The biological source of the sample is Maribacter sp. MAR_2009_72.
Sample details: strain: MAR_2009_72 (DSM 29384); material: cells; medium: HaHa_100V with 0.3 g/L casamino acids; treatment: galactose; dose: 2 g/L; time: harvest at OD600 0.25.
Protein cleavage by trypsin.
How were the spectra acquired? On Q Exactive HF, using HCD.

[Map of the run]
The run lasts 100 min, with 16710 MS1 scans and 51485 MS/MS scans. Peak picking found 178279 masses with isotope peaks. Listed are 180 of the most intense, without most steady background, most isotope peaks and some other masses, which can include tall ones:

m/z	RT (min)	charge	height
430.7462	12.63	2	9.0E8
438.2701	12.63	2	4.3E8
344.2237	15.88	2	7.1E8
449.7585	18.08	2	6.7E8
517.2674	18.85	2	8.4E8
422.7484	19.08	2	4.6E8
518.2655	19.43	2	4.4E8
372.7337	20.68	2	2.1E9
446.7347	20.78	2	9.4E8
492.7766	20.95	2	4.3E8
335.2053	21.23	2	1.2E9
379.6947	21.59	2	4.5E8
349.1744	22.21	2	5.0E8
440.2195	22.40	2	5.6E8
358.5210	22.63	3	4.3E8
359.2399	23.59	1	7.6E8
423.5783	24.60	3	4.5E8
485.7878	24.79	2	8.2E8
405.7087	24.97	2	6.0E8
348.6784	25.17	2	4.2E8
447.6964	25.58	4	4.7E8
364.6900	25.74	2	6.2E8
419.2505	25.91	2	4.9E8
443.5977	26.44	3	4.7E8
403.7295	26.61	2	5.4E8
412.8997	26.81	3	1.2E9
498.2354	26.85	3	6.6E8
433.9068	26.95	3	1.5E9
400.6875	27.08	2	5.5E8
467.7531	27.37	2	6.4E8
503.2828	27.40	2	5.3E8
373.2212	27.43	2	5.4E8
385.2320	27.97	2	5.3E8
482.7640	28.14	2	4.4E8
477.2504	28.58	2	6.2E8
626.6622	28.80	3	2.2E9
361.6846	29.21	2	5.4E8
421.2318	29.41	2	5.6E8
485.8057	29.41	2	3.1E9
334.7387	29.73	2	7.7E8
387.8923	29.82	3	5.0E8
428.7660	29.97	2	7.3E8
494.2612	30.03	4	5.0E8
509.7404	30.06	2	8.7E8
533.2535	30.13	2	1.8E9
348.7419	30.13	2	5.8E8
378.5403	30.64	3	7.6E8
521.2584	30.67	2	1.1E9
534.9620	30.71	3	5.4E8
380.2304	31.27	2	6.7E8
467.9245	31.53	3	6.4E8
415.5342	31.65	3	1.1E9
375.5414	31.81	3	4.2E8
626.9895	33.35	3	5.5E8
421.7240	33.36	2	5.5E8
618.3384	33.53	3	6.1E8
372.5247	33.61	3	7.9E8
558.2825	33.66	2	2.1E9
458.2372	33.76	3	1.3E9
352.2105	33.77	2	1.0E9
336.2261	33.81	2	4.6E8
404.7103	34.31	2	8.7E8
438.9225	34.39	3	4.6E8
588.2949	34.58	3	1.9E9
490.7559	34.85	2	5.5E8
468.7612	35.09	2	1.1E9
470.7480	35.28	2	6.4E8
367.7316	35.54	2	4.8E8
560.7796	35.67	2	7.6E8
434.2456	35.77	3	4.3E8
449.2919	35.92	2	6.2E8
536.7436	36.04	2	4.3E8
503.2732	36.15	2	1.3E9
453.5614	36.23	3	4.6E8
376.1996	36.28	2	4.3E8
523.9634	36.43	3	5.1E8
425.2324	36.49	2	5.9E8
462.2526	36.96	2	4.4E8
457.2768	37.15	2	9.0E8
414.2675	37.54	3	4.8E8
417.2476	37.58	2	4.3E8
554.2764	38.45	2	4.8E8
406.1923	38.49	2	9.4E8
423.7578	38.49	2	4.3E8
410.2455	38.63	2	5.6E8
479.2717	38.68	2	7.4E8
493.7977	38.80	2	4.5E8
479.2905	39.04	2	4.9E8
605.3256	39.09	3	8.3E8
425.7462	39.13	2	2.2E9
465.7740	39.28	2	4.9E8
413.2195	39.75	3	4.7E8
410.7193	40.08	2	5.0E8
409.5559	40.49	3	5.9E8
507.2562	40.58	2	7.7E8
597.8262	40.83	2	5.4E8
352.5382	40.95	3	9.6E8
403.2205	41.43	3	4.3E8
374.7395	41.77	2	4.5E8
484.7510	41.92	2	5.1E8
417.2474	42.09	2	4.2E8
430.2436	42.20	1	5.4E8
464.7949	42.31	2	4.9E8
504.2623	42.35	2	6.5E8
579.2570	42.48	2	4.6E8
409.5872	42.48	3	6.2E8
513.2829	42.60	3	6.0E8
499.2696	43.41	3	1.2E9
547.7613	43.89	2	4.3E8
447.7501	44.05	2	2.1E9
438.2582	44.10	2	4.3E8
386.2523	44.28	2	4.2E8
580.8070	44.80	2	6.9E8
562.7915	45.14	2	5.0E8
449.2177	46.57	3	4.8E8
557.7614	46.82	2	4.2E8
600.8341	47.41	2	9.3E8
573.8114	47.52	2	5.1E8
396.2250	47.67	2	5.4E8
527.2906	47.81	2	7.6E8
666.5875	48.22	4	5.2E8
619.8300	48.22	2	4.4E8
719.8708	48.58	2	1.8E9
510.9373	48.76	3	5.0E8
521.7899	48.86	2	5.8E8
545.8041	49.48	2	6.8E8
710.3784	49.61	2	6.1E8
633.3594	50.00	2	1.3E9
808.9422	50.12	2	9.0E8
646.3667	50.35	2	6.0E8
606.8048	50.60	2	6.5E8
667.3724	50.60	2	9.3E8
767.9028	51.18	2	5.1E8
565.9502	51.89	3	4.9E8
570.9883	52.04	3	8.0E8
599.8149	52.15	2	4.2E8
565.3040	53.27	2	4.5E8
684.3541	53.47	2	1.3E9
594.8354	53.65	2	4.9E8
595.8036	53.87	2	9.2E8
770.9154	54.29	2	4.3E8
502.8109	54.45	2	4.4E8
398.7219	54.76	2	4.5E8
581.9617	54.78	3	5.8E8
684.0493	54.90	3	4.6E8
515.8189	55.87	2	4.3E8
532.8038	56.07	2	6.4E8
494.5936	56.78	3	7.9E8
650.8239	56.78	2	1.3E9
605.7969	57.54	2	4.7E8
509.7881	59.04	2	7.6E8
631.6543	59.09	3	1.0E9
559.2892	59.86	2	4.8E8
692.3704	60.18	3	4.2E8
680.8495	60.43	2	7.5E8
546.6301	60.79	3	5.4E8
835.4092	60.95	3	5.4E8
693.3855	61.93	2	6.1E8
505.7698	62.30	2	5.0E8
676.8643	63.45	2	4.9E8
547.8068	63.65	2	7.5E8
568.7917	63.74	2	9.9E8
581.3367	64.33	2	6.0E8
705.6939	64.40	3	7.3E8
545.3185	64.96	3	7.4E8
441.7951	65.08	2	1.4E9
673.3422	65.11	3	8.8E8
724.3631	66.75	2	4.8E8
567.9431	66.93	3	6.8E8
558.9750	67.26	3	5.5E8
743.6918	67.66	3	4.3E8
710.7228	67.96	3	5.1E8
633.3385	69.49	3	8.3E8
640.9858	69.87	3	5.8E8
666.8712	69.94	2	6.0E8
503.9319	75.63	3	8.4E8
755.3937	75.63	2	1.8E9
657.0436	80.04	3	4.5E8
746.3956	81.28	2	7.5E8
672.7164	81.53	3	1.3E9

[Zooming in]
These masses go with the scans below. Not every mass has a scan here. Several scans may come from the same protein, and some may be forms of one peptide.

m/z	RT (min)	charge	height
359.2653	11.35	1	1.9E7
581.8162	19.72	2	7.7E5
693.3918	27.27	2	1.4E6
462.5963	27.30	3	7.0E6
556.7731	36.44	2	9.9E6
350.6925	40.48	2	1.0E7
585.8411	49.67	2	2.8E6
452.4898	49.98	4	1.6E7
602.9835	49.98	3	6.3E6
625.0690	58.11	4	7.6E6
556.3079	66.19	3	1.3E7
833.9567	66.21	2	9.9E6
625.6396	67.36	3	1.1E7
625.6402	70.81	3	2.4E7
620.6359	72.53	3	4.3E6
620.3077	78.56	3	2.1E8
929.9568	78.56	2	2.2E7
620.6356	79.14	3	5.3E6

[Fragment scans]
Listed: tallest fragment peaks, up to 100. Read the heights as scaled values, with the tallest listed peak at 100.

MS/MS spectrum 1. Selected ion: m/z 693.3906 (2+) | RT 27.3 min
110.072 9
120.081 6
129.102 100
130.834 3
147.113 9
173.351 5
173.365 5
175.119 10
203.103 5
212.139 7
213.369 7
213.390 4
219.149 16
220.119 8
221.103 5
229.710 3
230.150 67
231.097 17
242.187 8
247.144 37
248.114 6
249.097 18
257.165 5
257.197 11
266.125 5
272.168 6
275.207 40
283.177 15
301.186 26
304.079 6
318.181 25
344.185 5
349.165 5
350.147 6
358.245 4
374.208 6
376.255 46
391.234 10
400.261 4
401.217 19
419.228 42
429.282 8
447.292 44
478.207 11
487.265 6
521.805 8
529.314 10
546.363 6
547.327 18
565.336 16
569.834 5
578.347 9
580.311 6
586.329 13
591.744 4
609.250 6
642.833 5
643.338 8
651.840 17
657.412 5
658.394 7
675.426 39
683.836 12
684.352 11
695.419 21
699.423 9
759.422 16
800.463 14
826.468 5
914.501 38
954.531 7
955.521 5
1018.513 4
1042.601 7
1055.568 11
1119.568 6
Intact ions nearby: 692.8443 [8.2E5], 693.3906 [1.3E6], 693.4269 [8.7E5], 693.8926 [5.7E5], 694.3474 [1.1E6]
Plausible peptides:
  TELKNTLVTNPR (confidence 0.90)
Identified fragments:
y8: 914.501
b2: 231.097
b7: 800.463
b5: 586.329
y1: 175.119
y10++: 578.347
y6: 699.423
y9++: 521.805
y9: 1042.601
y4: 487.265
y2: 272.168
a2: 203.103
b3: 344.185
y10-NH3++: 569.834

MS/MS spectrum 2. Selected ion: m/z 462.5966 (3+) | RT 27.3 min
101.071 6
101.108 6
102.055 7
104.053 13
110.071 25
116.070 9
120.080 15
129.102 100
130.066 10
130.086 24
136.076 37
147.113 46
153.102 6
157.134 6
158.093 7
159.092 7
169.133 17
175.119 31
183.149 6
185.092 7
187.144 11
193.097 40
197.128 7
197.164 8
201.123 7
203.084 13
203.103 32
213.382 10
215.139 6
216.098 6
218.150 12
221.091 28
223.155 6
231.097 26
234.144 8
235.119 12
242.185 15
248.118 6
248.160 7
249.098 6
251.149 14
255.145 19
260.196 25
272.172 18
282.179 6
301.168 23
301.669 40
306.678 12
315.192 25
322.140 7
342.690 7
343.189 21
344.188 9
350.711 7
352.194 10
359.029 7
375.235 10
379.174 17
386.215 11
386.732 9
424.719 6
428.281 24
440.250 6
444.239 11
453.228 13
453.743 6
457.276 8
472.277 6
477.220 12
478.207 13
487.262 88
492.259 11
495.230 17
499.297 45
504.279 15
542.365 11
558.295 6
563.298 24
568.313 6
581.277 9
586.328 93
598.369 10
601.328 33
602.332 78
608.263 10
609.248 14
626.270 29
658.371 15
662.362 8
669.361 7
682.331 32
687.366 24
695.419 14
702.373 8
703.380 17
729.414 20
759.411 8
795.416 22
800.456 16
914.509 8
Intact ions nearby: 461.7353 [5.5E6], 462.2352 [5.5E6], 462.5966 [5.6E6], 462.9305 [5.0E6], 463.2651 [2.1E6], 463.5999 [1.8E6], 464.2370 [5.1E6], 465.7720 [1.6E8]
The same neutral mass as scan 1, in a different charge state and at about the same time. Recurring here: that scan's b2, b3, b5, b7, y1, y2, y4 and y8.
Plausible peptides:
  TELKNTLVTNPR (confidence 0.99)
Identified fragments:
b5: 586.328
y4: 487.262
a2: 203.103
y1: 175.119
b2: 231.097
b6: 687.366
y2-NH3: 255.145
y2: 272.172
b7: 800.456
y3: 386.215
b3: 344.188
y8: 914.509
internal LKNT: 457.276
y1-NH3: 158.093
b6-H2O: 669.361
imm(E): 102.055
b4: 472.277
b5-H2O: 568.313
imm(K): 101.108
Likely also present: GYTPESIR, 2+, precursor 461.73. Ions: b2 221.091, b3 322.140, y3 375.235, y4 504.279, y5 601.328

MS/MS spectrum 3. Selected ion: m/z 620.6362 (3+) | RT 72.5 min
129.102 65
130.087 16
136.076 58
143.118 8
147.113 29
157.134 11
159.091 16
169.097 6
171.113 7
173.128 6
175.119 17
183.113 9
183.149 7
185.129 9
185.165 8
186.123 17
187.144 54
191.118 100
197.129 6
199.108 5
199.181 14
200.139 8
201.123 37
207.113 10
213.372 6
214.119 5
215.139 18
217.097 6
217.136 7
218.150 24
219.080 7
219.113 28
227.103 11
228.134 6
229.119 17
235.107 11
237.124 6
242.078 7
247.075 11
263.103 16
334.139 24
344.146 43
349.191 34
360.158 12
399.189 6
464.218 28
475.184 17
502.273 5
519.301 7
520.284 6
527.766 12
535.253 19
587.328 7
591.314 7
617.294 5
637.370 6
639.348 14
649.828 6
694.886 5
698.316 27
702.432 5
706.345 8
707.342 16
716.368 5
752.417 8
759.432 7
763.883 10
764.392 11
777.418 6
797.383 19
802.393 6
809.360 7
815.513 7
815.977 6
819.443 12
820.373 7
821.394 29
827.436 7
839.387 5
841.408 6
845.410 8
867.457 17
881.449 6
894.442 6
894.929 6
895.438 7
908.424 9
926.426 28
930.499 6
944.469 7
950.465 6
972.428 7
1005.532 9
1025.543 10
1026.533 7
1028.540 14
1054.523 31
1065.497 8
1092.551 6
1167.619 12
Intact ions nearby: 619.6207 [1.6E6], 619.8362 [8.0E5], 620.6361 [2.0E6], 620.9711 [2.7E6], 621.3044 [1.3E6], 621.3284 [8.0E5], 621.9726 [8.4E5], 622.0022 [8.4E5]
Plausible peptides:
  AFDIDMIKEVYAN(+0.98)MAK (confidence 0.99)
Identified fragments:
a2: 191.118
y1-H2O: 129.102
imm(Y): 136.076
internal DID: 344.146
y2-NH3: 201.123
y3: 349.191
y9: 1054.523
y1: 147.113
y14++: 821.394
y4: 464.218
b2: 219.113
y8: 926.426
y6: 698.316
y2: 218.150
b3: 334.139
y7: 797.383
y5: 535.253
internal DI: 229.119
internal DIDM: 475.184
y1-NH3: 130.087
internal FD: 263.103
y12++: 707.342
y10: 1167.619
internal IDM: 360.158
y9++: 527.766
internal DM: 247.075
internal YA: 235.107
y13++ isotope: 764.392
internal YA-CO: 207.113
y13++: 763.883
y8-H2O: 908.424
y2-H2O: 200.139
internal DM-CO: 219.080
y15++ isotope: 895.438
y11++: 649.828
y15++: 894.929
internal MIKE: 502.273

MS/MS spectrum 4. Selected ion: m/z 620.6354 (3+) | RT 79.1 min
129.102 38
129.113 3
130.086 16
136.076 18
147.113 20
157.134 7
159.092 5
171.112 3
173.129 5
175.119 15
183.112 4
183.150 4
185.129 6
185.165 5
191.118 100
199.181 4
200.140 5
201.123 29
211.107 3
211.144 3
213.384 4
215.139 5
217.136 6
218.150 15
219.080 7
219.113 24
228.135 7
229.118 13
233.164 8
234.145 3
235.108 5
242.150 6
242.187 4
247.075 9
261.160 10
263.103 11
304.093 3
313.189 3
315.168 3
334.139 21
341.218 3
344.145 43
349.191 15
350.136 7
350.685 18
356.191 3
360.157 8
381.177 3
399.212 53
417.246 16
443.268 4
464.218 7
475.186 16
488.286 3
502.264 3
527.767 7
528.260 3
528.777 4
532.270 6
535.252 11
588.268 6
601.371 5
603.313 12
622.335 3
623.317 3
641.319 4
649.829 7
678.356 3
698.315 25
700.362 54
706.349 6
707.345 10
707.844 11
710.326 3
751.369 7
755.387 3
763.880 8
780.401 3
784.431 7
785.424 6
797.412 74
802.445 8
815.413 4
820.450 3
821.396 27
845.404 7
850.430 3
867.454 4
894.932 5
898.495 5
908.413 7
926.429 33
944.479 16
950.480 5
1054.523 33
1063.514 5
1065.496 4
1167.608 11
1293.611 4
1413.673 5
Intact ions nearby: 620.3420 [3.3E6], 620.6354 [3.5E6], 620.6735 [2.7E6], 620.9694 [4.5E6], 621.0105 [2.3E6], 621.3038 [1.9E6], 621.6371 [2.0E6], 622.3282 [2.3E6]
The same precursor as scan 3, but 7 min later. Shared peaks include that scan's y9, y9++, y10, y11++, y12++, y13++, y14++ and y15++.
Plausible peptides:
  AFDIDMIKEVYAN(+0.98)MAK (confidence 0.99)
Identified fragments:
a2: 191.118
internal DID: 344.145
y1-H2O: 129.102
y8: 926.429
y9: 1054.523
y2-NH3: 201.123
y14++: 821.396
y6: 698.315
b2: 219.113
b3: 334.139
y1: 147.113
imm(Y): 136.076
internal DIDM: 475.186
y1-NH3: 130.086
y3: 349.191
y2: 218.150
internal DI: 229.118
y10: 1167.608
internal FD: 263.103
y12++ isotope: 707.844
y5: 535.252
y12++: 707.345
internal DM: 247.075
internal IDM: 360.157
y13++: 763.880
internal YAN(+0.98): 350.136
y11++: 649.829
y8-H2O: 908.413
y4: 464.218
y9++: 527.767
internal DM-CO: 219.080
y2-H2O: 200.140
y15++: 894.932
y12: 1413.673
b9: 1063.514
internal YA: 235.108
internal IK: 242.187
y11-NH3++: 641.319

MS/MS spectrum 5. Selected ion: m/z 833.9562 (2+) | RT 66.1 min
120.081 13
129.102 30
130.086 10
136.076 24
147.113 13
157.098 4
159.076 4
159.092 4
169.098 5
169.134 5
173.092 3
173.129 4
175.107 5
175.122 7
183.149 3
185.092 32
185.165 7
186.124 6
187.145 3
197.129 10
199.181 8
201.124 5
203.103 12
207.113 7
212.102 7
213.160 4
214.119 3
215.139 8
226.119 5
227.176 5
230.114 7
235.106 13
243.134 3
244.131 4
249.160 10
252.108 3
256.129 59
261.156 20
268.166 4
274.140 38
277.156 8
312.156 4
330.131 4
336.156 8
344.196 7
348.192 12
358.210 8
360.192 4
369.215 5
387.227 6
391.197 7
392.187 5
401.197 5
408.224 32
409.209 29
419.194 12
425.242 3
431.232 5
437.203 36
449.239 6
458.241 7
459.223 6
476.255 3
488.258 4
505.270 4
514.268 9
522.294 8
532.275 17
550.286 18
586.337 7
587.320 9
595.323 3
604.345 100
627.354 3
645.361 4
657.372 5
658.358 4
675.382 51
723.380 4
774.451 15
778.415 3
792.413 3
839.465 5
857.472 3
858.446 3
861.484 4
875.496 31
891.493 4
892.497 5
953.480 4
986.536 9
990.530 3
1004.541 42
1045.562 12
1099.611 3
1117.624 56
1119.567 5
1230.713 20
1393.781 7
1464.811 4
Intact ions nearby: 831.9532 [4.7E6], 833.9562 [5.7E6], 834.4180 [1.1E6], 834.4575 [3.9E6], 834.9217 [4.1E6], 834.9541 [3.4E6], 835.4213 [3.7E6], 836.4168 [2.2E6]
Plausible peptides:
  TTAYIIETVAPVFNK (confidence 0.99)
From: TetR family transcriptional regulator (CJ263_18275, A0A223V9C2, Maribacter cobaltidurans)
Identified fragments:
y5: 604.345
b3-H2O: 256.129
y10: 1117.624
y6: 675.382
y9: 1004.541
b3: 274.140
b4: 437.203
b2-H2O: 185.092
y3: 408.224
y8: 875.496
y1-H2O: 129.102
a4: 409.209
imm(Y): 136.076
y11: 1230.713
y2: 261.156
b5: 550.286
b5-H2O: 532.275
y7: 774.451
imm(F): 120.081
y1: 147.113
internal AY: 235.106
b10-H2O: 1045.562
b2: 203.103
b4-H2O: 419.194
internal AYI: 348.192
internal YI-CO: 249.160
y1-NH3: 130.086
internal PV: 197.129
y5-NH3: 587.320
y9-H2O: 986.536
a5: 522.294
internal II-CO: 199.181
internal TAY: 336.156
internal YI: 277.156
internal IE-CO: 215.139
y3-NH3: 391.197
internal AY-CO: 207.113
internal PVFN: 458.241
internal PVF: 344.196
y12: 1393.781
internal TAYI: 449.239
internal PV-CO: 169.134
a2: 175.107
internal AP: 169.098
internal II: 227.176
internal TVAP: 369.215
internal TV: 201.124
y2-NH3: 244.131
y6-NH3: 658.358
b6-H2O: 645.361
internal TV-CO: 173.129
y13: 1464.811
internal VAP: 268.166
y10-H2O: 1099.611
b7: 792.413
internal IE: 243.134
internal TA: 173.092

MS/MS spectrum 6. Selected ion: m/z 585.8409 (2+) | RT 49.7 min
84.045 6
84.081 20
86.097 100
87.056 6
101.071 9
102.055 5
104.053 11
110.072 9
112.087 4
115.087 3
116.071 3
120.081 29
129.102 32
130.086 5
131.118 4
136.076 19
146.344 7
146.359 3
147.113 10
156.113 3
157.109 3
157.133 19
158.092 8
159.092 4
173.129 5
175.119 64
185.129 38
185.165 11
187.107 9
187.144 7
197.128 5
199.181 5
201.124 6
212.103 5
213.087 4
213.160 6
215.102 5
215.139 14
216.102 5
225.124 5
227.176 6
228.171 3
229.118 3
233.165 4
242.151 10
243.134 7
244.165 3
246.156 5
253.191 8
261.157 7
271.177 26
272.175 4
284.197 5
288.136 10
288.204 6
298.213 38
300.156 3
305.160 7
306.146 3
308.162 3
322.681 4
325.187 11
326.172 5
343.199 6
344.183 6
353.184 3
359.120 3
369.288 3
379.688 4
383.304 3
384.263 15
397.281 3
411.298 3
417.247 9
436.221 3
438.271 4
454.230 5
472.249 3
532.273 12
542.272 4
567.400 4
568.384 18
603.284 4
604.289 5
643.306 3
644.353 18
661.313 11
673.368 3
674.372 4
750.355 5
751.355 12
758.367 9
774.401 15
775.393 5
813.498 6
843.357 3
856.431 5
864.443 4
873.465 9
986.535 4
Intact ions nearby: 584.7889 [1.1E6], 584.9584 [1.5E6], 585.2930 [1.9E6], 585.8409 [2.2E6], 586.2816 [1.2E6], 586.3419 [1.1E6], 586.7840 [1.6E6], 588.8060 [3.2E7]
Plausible peptides:
  IALVLEN(+0.98)GVNK (confidence 0.99)
From: TetR family transcriptional regulator (CJ263_18275, A0A223V9C2, Maribacter cobaltidurans)
Identified fragments:
imm(L/I): 86.097
b3: 298.213
b2: 185.129
y1-H2O: 129.102
imm(K-NH3): 84.081
a2: 157.133
y7: 774.401
y5: 532.273
y6: 661.313
y1: 147.113
y8: 873.465
y4: 417.247
y2: 261.157
imm(E-H2O): 84.045
imm(N): 87.056
y3-NH3: 343.199
internal ALV: 284.197
y8-NH3: 856.431
y1-NH3: 130.086
imm(E): 102.055
b4: 397.281
y6-H2O: 643.306
a4: 369.288

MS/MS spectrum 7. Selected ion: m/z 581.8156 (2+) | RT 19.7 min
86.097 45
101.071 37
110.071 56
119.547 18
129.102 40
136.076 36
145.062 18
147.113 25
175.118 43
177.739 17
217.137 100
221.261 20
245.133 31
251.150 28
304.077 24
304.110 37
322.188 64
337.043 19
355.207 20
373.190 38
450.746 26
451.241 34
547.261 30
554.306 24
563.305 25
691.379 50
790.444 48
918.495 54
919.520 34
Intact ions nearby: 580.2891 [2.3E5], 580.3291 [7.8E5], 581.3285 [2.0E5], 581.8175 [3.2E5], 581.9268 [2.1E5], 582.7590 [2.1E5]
Plausible peptides:
  MIQVSETAKR (confidence 0.80)
Identified fragments:
a2: 217.137
y8: 918.495
y6: 691.379
y7: 790.444
imm(L/I): 86.097
y1: 175.118
b3: 373.190
imm(Q): 101.071
y8-NH3++: 451.241
b2: 245.133
y8-H2O++: 450.746

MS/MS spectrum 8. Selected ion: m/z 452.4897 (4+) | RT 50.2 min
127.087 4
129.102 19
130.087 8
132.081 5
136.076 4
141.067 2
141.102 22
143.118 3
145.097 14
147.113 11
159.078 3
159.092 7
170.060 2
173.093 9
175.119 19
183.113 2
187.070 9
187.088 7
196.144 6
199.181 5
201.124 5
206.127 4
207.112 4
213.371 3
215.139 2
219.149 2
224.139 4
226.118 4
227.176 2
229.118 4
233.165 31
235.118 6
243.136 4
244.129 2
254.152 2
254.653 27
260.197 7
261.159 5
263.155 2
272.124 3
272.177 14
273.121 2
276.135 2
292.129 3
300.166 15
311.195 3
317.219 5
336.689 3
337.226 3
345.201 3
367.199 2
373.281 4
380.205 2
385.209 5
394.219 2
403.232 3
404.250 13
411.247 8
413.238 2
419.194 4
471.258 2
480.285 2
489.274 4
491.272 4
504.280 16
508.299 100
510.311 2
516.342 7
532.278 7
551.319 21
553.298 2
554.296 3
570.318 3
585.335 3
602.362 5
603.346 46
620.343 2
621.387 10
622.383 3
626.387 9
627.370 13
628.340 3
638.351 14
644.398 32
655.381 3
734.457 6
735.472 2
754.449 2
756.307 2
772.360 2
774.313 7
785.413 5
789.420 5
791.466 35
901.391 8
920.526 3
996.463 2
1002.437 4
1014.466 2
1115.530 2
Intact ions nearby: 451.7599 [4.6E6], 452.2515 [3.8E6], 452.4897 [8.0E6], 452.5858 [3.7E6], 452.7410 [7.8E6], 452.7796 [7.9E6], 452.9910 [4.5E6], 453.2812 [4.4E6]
Plausible peptides:
  ATNDKDELGELIPHVR (confidence 0.99)
Identified fragments:
y4: 508.299
y4++: 254.653
y1: 175.119
a2: 145.097
y5: 621.387
b2: 173.093
y3: 411.247
y6: 734.457
y3++: 206.127
y4-NH3: 491.272
y5++: 311.195
y8: 920.526
internal LGEL: 413.238
y3-NH3: 394.219
b7-H2O: 756.307

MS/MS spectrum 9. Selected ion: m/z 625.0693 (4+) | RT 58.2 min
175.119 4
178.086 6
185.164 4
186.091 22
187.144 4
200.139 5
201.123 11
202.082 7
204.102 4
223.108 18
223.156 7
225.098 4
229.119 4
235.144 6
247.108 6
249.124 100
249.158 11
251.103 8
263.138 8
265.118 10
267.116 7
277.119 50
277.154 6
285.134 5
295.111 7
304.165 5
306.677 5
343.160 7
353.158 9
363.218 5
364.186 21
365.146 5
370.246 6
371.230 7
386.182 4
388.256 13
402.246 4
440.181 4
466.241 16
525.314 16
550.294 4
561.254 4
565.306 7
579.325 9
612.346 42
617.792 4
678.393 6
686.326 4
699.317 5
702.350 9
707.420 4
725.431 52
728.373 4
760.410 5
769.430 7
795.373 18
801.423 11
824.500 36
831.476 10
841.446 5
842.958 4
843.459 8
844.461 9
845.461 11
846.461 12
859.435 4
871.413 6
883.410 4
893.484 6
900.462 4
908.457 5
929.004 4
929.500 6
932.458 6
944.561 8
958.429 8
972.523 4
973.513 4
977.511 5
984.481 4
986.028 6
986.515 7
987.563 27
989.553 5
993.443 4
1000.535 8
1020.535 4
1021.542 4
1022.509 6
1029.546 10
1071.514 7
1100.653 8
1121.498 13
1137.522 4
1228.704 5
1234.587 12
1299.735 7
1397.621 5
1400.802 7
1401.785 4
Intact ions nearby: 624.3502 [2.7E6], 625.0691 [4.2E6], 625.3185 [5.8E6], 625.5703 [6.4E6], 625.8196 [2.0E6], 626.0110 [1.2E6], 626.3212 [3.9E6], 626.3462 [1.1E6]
Plausible peptides:
  FEYSNATFHTAQLYVLSHQIK (confidence 0.99)
Identified fragments:
a2: 249.124
y6: 725.431
b2: 277.119
y5: 612.346
y7: 824.500
y8: 987.563
internal YS-CO: 223.108
internal LSHQ: 466.241
y4: 525.314
y3: 388.256
internal LY-CO: 249.158
internal LS: 201.123
y18++: 1029.546
internal SHQ: 353.158
internal YS: 251.103
y14++ isotope: 843.459
internal YV: 263.138
y9: 1100.653
y11: 1299.735
y12: 1400.802
y13++: 769.430
internal SN: 202.082
y3-NH3: 371.230
internal LY: 277.154
internal YV-CO: 235.144
y17++: 986.028
y15++: 893.484
y3-H2O: 370.246
y16++ isotope: 929.500
b12: 1397.621
y5++: 306.677
y10: 1228.704
internal YSN: 365.146
b12++: 699.317
internal FH: 285.134
y6++: 363.218
y17-NH3++: 977.511
y14++: 842.958
y16++: 929.004
y18-H2O++: 1020.535
internal SH: 225.098
internal TFH: 386.182
b3: 440.181
y6-H2O: 707.420

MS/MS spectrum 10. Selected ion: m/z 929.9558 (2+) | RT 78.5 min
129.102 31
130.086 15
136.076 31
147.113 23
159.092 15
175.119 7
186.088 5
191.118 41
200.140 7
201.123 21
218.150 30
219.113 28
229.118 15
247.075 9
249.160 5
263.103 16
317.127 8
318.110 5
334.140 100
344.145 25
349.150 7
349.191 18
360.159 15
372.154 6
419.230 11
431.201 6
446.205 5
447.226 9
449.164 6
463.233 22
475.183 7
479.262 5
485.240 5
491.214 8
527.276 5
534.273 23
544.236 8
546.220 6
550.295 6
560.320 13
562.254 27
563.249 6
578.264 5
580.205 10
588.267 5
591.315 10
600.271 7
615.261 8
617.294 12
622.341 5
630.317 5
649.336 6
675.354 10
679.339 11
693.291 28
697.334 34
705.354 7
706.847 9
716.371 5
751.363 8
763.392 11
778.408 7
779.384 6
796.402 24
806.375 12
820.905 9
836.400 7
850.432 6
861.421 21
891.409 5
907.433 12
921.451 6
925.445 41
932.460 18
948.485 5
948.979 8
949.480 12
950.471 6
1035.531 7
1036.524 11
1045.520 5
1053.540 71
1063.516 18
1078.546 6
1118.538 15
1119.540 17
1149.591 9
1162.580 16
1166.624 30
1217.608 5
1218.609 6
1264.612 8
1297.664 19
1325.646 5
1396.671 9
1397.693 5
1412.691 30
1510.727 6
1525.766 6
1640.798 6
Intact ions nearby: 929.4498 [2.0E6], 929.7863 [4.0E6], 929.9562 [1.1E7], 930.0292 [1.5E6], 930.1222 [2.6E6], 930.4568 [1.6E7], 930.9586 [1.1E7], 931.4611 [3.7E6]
Against scan 4, the neutral mass is about 0.99 Da lighter. Recurring here: scan 4's b2, b3, b9, y1, y2 and y3. Moved by the same mass: that scan's y4 to 463.233, y5 to 534.273, y6 to 697.334, y8 to 925.445, y9 to 1053.540.
Plausible peptides:
  AFDIDMIKEVYANMAK (confidence 0.99)
Identified fragments:
b3: 334.140
y9: 1053.540
y8: 925.445
a2: 191.118
y6: 697.334
y1-H2O: 129.102
imm(Y): 136.076
y2: 218.150
y12: 1412.691
y10: 1166.624
b2: 219.113
b6: 693.291
b5: 562.254
internal DID: 344.145
y7: 796.402
y1: 147.113
y5: 534.273
y4: 463.233
y2-NH3: 201.123
y11: 1297.664
y3: 349.191
b9: 1063.516
b10: 1162.580
internal FD: 263.103
y1-NH3: 130.086
internal IDM: 360.159
internal DI: 229.118
b7: 806.375
y8-H2O: 907.433
a4: 419.230
y13++: 763.392
internal DM: 247.075
y14++: 820.905
y10-NH3: 1149.591
b12: 1396.671
b4: 447.226
y12++: 706.847
internal ANM: 317.127
b5-H2O: 544.236
internal FDID: 491.214
internal DIDM: 475.183
y2-H2O: 200.140
internal YAN: 349.150
y9-H2O: 1035.531
precursor-NH3++: 921.451
b13: 1510.727
y11++: 649.336
y14: 1640.798
y13: 1525.766
y4-NH3: 446.205
b11: 1325.646
internal AN: 186.088
y9++: 527.276

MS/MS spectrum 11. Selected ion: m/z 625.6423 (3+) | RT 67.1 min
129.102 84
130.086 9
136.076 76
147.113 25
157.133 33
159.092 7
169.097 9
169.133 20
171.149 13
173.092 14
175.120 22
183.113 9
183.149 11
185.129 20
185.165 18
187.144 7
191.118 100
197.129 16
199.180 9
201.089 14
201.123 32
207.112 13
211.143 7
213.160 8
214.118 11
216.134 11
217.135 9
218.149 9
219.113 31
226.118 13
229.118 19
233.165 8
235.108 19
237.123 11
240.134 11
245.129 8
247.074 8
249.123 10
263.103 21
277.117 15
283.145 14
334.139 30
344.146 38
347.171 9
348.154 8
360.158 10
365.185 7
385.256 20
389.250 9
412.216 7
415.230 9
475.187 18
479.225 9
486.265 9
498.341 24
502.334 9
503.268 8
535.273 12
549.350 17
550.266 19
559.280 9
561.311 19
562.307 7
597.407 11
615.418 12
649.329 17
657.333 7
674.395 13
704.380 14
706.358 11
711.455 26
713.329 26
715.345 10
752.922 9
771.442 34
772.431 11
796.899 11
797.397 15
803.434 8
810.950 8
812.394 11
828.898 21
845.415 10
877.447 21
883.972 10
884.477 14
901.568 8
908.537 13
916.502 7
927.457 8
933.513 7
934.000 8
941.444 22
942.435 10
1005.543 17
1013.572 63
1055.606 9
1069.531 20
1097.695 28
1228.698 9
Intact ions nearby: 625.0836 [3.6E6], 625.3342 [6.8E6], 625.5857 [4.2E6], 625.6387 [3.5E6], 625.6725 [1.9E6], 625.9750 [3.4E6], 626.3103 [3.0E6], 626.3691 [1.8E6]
Relative to scan 10, this peptide measures about 16.01 Da heavier. The peaks in common include that scan's b2, b3, y1 and y2. Shifted by that mass, divided by the ion's charge: that scan's y6 to 713.329, y7 to 812.394, y8 to 941.444, y9 to 1069.531, y9++ to 535.273.
Plausible peptides:
  AFDIDMIKEVYANM(+15.99)AK (confidence 0.99)
Identified fragments:
a2: 191.118
y1-H2O: 129.102
imm(Y): 136.076
internal DID: 344.146
y2-NH3: 201.123
b2: 219.113
b3: 334.139
y6: 713.329
y1: 147.113
y8: 941.444
y14++: 828.898
y8-CH4SO: 877.447
y9: 1069.531
y5: 550.266
internal DIDM: 475.187
y6-CH4SO: 649.329
y9-CH4SO: 1005.543
y14-CH4SO++ isotope: 797.397
y9++: 535.273
y7: 812.394
y14-CH4SO++: 796.899
internal IDM: 360.158
y2: 218.149
y1-NH3: 130.086
y5-CH4SO: 486.265
y4: 479.225
y4-CH4SO: 415.230
y3-NH3: 348.154
y9-CH4SO++: 503.268
y3: 365.185
y11++: 657.333

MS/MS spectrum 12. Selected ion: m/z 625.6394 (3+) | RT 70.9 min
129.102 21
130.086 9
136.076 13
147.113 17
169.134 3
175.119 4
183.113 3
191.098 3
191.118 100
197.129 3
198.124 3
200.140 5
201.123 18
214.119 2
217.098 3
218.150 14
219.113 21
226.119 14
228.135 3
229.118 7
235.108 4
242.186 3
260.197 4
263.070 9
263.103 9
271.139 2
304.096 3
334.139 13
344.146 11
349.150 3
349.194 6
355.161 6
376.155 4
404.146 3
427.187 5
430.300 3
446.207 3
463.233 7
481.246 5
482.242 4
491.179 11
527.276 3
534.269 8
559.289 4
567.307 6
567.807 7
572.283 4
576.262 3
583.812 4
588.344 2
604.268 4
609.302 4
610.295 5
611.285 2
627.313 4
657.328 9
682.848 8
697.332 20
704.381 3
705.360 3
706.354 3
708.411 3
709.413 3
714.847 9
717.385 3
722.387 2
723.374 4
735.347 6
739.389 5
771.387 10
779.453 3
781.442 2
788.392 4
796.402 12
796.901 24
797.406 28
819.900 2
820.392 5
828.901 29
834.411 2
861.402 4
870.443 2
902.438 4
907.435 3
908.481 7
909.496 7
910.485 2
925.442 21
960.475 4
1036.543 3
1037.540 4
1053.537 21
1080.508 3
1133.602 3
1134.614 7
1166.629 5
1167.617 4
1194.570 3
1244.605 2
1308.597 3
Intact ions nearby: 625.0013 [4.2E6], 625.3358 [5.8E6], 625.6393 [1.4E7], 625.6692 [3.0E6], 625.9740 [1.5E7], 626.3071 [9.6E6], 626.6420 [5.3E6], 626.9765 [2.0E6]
Same precursor as scan 11, but 4 min later. A modification may sit on another residue here, which would move the fragments between the two sites. Shared peaks include that scan's b2, b3, y1, y2, y11++ and y14++.
Plausible peptides:
  AFDIDM(+15.99)IKEVYANMAK (confidence 0.99)
Identified fragments:
a2: 191.118
y14++: 828.901
y14-CH4SO++ isotope: 797.406
y14-CH4SO++: 796.901
y8: 925.442
y1-H2O: 129.102
b2: 219.113
y9: 1053.537
y6: 697.332
y2-NH3: 201.123
y1: 147.113
y2: 218.150
imm(Y): 136.076
b3: 334.139
y7: 796.402
internal DID: 344.146
internal DIDM(+15.99): 491.179
y13++: 771.387
y1-NH3: 130.086
internal DM(+15.99): 263.070
y11++: 657.328
y12++: 714.847
internal FD: 263.103
y5: 534.269
y12-CH4SO++: 682.848
y4: 463.233
internal DI: 229.118
y3: 349.194
y10: 1166.629
y13-CH4SO++: 739.389
y2-H2O: 200.140
internal IDM(+15.99): 376.155
y15++: 902.438
y10++: 583.812
internal YA: 235.108
internal YAN: 349.150
y9++: 527.276
y8-H2O: 907.435
internal IK: 242.186
y4-NH3: 446.207
y14-H2O++: 819.900
Likely also present: QVGNVEIPQEAFMAVLK, 3+, precursor 625.00. Ions: b2 228.135, y2 260.197, y4 430.300, b6 627.313, y6 708.411, y9 1036.543, y10 1133.602

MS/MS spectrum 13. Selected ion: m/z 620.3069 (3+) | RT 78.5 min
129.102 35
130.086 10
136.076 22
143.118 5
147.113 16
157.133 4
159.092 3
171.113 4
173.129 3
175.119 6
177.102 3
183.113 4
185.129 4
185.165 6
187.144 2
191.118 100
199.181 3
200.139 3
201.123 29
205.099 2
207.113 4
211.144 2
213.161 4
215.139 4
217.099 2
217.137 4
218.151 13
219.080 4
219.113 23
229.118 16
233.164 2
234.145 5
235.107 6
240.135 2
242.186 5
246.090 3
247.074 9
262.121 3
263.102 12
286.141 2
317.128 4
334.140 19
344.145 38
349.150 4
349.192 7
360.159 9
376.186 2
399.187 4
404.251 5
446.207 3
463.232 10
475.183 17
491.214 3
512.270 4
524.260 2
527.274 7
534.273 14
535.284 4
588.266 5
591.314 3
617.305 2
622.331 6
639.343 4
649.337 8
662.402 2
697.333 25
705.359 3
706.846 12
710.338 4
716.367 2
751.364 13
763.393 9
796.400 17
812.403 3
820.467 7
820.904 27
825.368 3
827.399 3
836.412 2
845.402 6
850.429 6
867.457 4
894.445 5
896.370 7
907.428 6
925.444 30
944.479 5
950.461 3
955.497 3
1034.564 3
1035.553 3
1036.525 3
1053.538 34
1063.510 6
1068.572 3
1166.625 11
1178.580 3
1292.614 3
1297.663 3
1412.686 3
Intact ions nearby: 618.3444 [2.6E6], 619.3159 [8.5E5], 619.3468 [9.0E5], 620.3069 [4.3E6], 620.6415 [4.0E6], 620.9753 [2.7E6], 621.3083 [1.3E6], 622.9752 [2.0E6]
The same neutral mass as scan 10, in a different charge state and at about the same time. The peaks in common include scan 10's y9++, y10, y11, y11++, y12, y12++, y13++ and y14++.
Plausible peptides:
  AFDIDMIKEVYANMAK (confidence 0.99)
Identified fragments:
a2: 191.118
internal DID: 344.145
y1-H2O: 129.102
y9: 1053.538
y8: 925.444
y2-NH3: 201.123
y14++: 820.904
y6: 697.333
b2: 219.113
imm(Y): 136.076
b3: 334.140
y7: 796.400
internal DIDM: 475.183
y1: 147.113
internal DI: 229.118
y5: 534.273
y2: 218.151
y12++: 706.846
internal FD: 263.102
y10: 1166.625
y1-NH3: 130.086
y4: 463.232
y13++: 763.393
internal IDM: 360.159
internal DM: 247.074
y11++: 649.337
y9++: 527.274
y3: 349.192
internal YA: 235.107
y8-H2O: 907.428
b9: 1063.510
y15++: 894.445
internal IK: 242.186
internal DM-CO: 219.080
internal YAN: 349.150
internal ANM: 317.128
internal YA-CO: 207.113
y12: 1412.686
y2-H2O: 200.139
internal FDID: 491.214
y9-NH3: 1036.525
y11: 1297.663
internal NM: 246.090
y4-NH3: 446.207
internal FDI: 376.186

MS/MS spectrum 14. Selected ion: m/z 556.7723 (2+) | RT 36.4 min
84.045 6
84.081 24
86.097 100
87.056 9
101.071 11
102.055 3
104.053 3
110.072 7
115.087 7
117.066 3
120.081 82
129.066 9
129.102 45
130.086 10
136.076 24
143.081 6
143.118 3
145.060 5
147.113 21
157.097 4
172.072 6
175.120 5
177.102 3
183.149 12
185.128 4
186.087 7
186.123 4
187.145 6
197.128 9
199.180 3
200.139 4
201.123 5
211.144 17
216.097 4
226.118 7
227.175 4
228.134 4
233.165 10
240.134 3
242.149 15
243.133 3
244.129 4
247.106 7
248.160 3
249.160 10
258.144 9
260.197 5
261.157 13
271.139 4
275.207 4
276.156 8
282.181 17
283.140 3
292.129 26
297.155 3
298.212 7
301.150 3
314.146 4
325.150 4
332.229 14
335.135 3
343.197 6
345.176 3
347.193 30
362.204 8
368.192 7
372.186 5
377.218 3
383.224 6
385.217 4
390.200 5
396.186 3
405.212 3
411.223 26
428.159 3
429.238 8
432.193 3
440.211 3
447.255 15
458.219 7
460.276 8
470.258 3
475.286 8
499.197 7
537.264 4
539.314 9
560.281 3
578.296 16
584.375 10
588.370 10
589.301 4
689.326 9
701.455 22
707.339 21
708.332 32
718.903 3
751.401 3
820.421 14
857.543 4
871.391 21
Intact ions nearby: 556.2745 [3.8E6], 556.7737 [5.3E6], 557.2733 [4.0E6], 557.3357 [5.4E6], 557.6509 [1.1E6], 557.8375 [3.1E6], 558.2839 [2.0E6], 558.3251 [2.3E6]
Plausible peptides:
  GALYGNFENK (confidence 0.99)
From: TetR family transcriptional regulator (CJ263_18275, A0A223V9C2, Maribacter cobaltidurans)
Identified fragments:
imm(L/I): 86.097
imm(F): 120.081
y1-H2O: 129.102
y6: 708.332
imm(K-NH3): 84.081
imm(Y): 136.076
y1: 147.113
y7: 871.391
b3: 242.149
y2: 261.157
a2: 101.071
y1-NH3: 130.086
imm(N): 87.056
b2: 129.066
imm(E-H2O): 84.045
y3: 390.200
y3-H2O: 372.186
y2-NH3: 244.129
y4: 537.264
a4: 377.218
internal YGN: 335.135
b4: 405.212
imm(E): 102.055
Likely also present: AANGVIIINTK, 2+, precursor 557.33. Ions: b2 143.081, y2 248.160, b4 314.146, y3 362.204, y4 475.286, y5 588.370, y6 701.455, y8 857.543

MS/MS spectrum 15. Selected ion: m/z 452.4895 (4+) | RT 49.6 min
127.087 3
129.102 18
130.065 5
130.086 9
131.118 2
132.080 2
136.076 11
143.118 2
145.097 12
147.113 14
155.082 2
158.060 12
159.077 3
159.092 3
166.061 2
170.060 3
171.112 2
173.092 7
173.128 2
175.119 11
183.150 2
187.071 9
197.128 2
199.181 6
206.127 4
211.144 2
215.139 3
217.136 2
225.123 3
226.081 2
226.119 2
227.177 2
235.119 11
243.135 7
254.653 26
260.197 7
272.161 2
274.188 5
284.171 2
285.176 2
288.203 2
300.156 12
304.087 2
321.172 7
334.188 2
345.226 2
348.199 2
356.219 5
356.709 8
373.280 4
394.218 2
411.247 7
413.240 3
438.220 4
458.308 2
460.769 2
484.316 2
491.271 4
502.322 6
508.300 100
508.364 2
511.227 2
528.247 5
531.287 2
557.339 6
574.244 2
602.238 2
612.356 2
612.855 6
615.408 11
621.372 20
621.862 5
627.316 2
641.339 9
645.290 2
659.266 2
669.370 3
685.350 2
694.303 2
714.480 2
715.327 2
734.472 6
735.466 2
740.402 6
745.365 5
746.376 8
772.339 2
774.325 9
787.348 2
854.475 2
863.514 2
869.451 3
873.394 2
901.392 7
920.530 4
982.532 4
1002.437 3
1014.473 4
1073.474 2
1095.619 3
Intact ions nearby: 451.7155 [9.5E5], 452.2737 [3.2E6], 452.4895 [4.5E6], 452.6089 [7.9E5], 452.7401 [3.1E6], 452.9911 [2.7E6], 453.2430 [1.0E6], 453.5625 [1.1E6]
The same precursor as scan 8. Shared peaks include that scan's b2, y1, y3, y3++, y4, y4++, y6 and y8.
Plausible peptides:
  ATNDKDELGELIPHVR (confidence 0.99)
Identified fragments:
y4: 508.300
y4++: 254.653
a2: 145.097
internal ELG: 300.156
y1: 175.119
b7: 774.325
y3: 411.247
b2: 173.092
y6: 734.472
internal ELI: 356.219
y2: 274.188
y4-NH3: 491.271
y8: 920.530
y3++: 206.127
internal LGEL: 413.240
b2-H2O: 155.082
b10: 1073.474
y8++: 460.769
y3-NH3: 394.218
y7: 863.514
b6: 645.290
internal PHV: 334.188

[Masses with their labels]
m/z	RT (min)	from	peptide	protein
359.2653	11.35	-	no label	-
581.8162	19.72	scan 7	MIQVSETAKR (uncertain)	-
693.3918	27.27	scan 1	TELKNTLVTNPR	-
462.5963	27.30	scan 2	TELKNTLVTNPR	-
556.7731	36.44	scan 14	GALYGNFENK	TetR family transcriptional regulator (A0A223V9C2)
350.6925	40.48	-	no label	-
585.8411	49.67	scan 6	IALVLEN(+0.98)GVNK	TetR family transcriptional regulator (A0A223V9C2)
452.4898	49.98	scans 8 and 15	ATNDKDELGELIPHVR	-
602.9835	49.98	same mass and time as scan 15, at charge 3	ATNDKDELGELIPHVR	-
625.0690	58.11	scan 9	FEYSNATFHTAQLYVLSHQIK	-
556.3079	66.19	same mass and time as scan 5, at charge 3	TTAYIIETVAPVFNK	TetR family transcriptional regulator (A0A223V9C2)
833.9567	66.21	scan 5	TTAYIIETVAPVFNK	TetR family transcriptional regulator (A0A223V9C2)
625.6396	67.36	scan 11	AFDIDMIKEVYANM(+15.99)AK	-
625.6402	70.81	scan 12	AFDIDM(+15.99)IKEVYANMAK	-
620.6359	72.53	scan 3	AFDIDMIKEVYAN(+0.98)MAK	-
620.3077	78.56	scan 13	AFDIDMIKEVYANMAK	-
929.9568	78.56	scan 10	AFDIDMIKEVYANMAK	-
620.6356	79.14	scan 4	AFDIDMIKEVYAN(+0.98)MAK	-

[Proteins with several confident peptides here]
- Scans 5, 6 and 14: 3 peptides of TetR family transcriptional regulator (CJ263_18275, A0A223V9C2, Maribacter cobaltidurans). These scans cover residues 8-22, 42-51 and 135-145 of its 196 residues.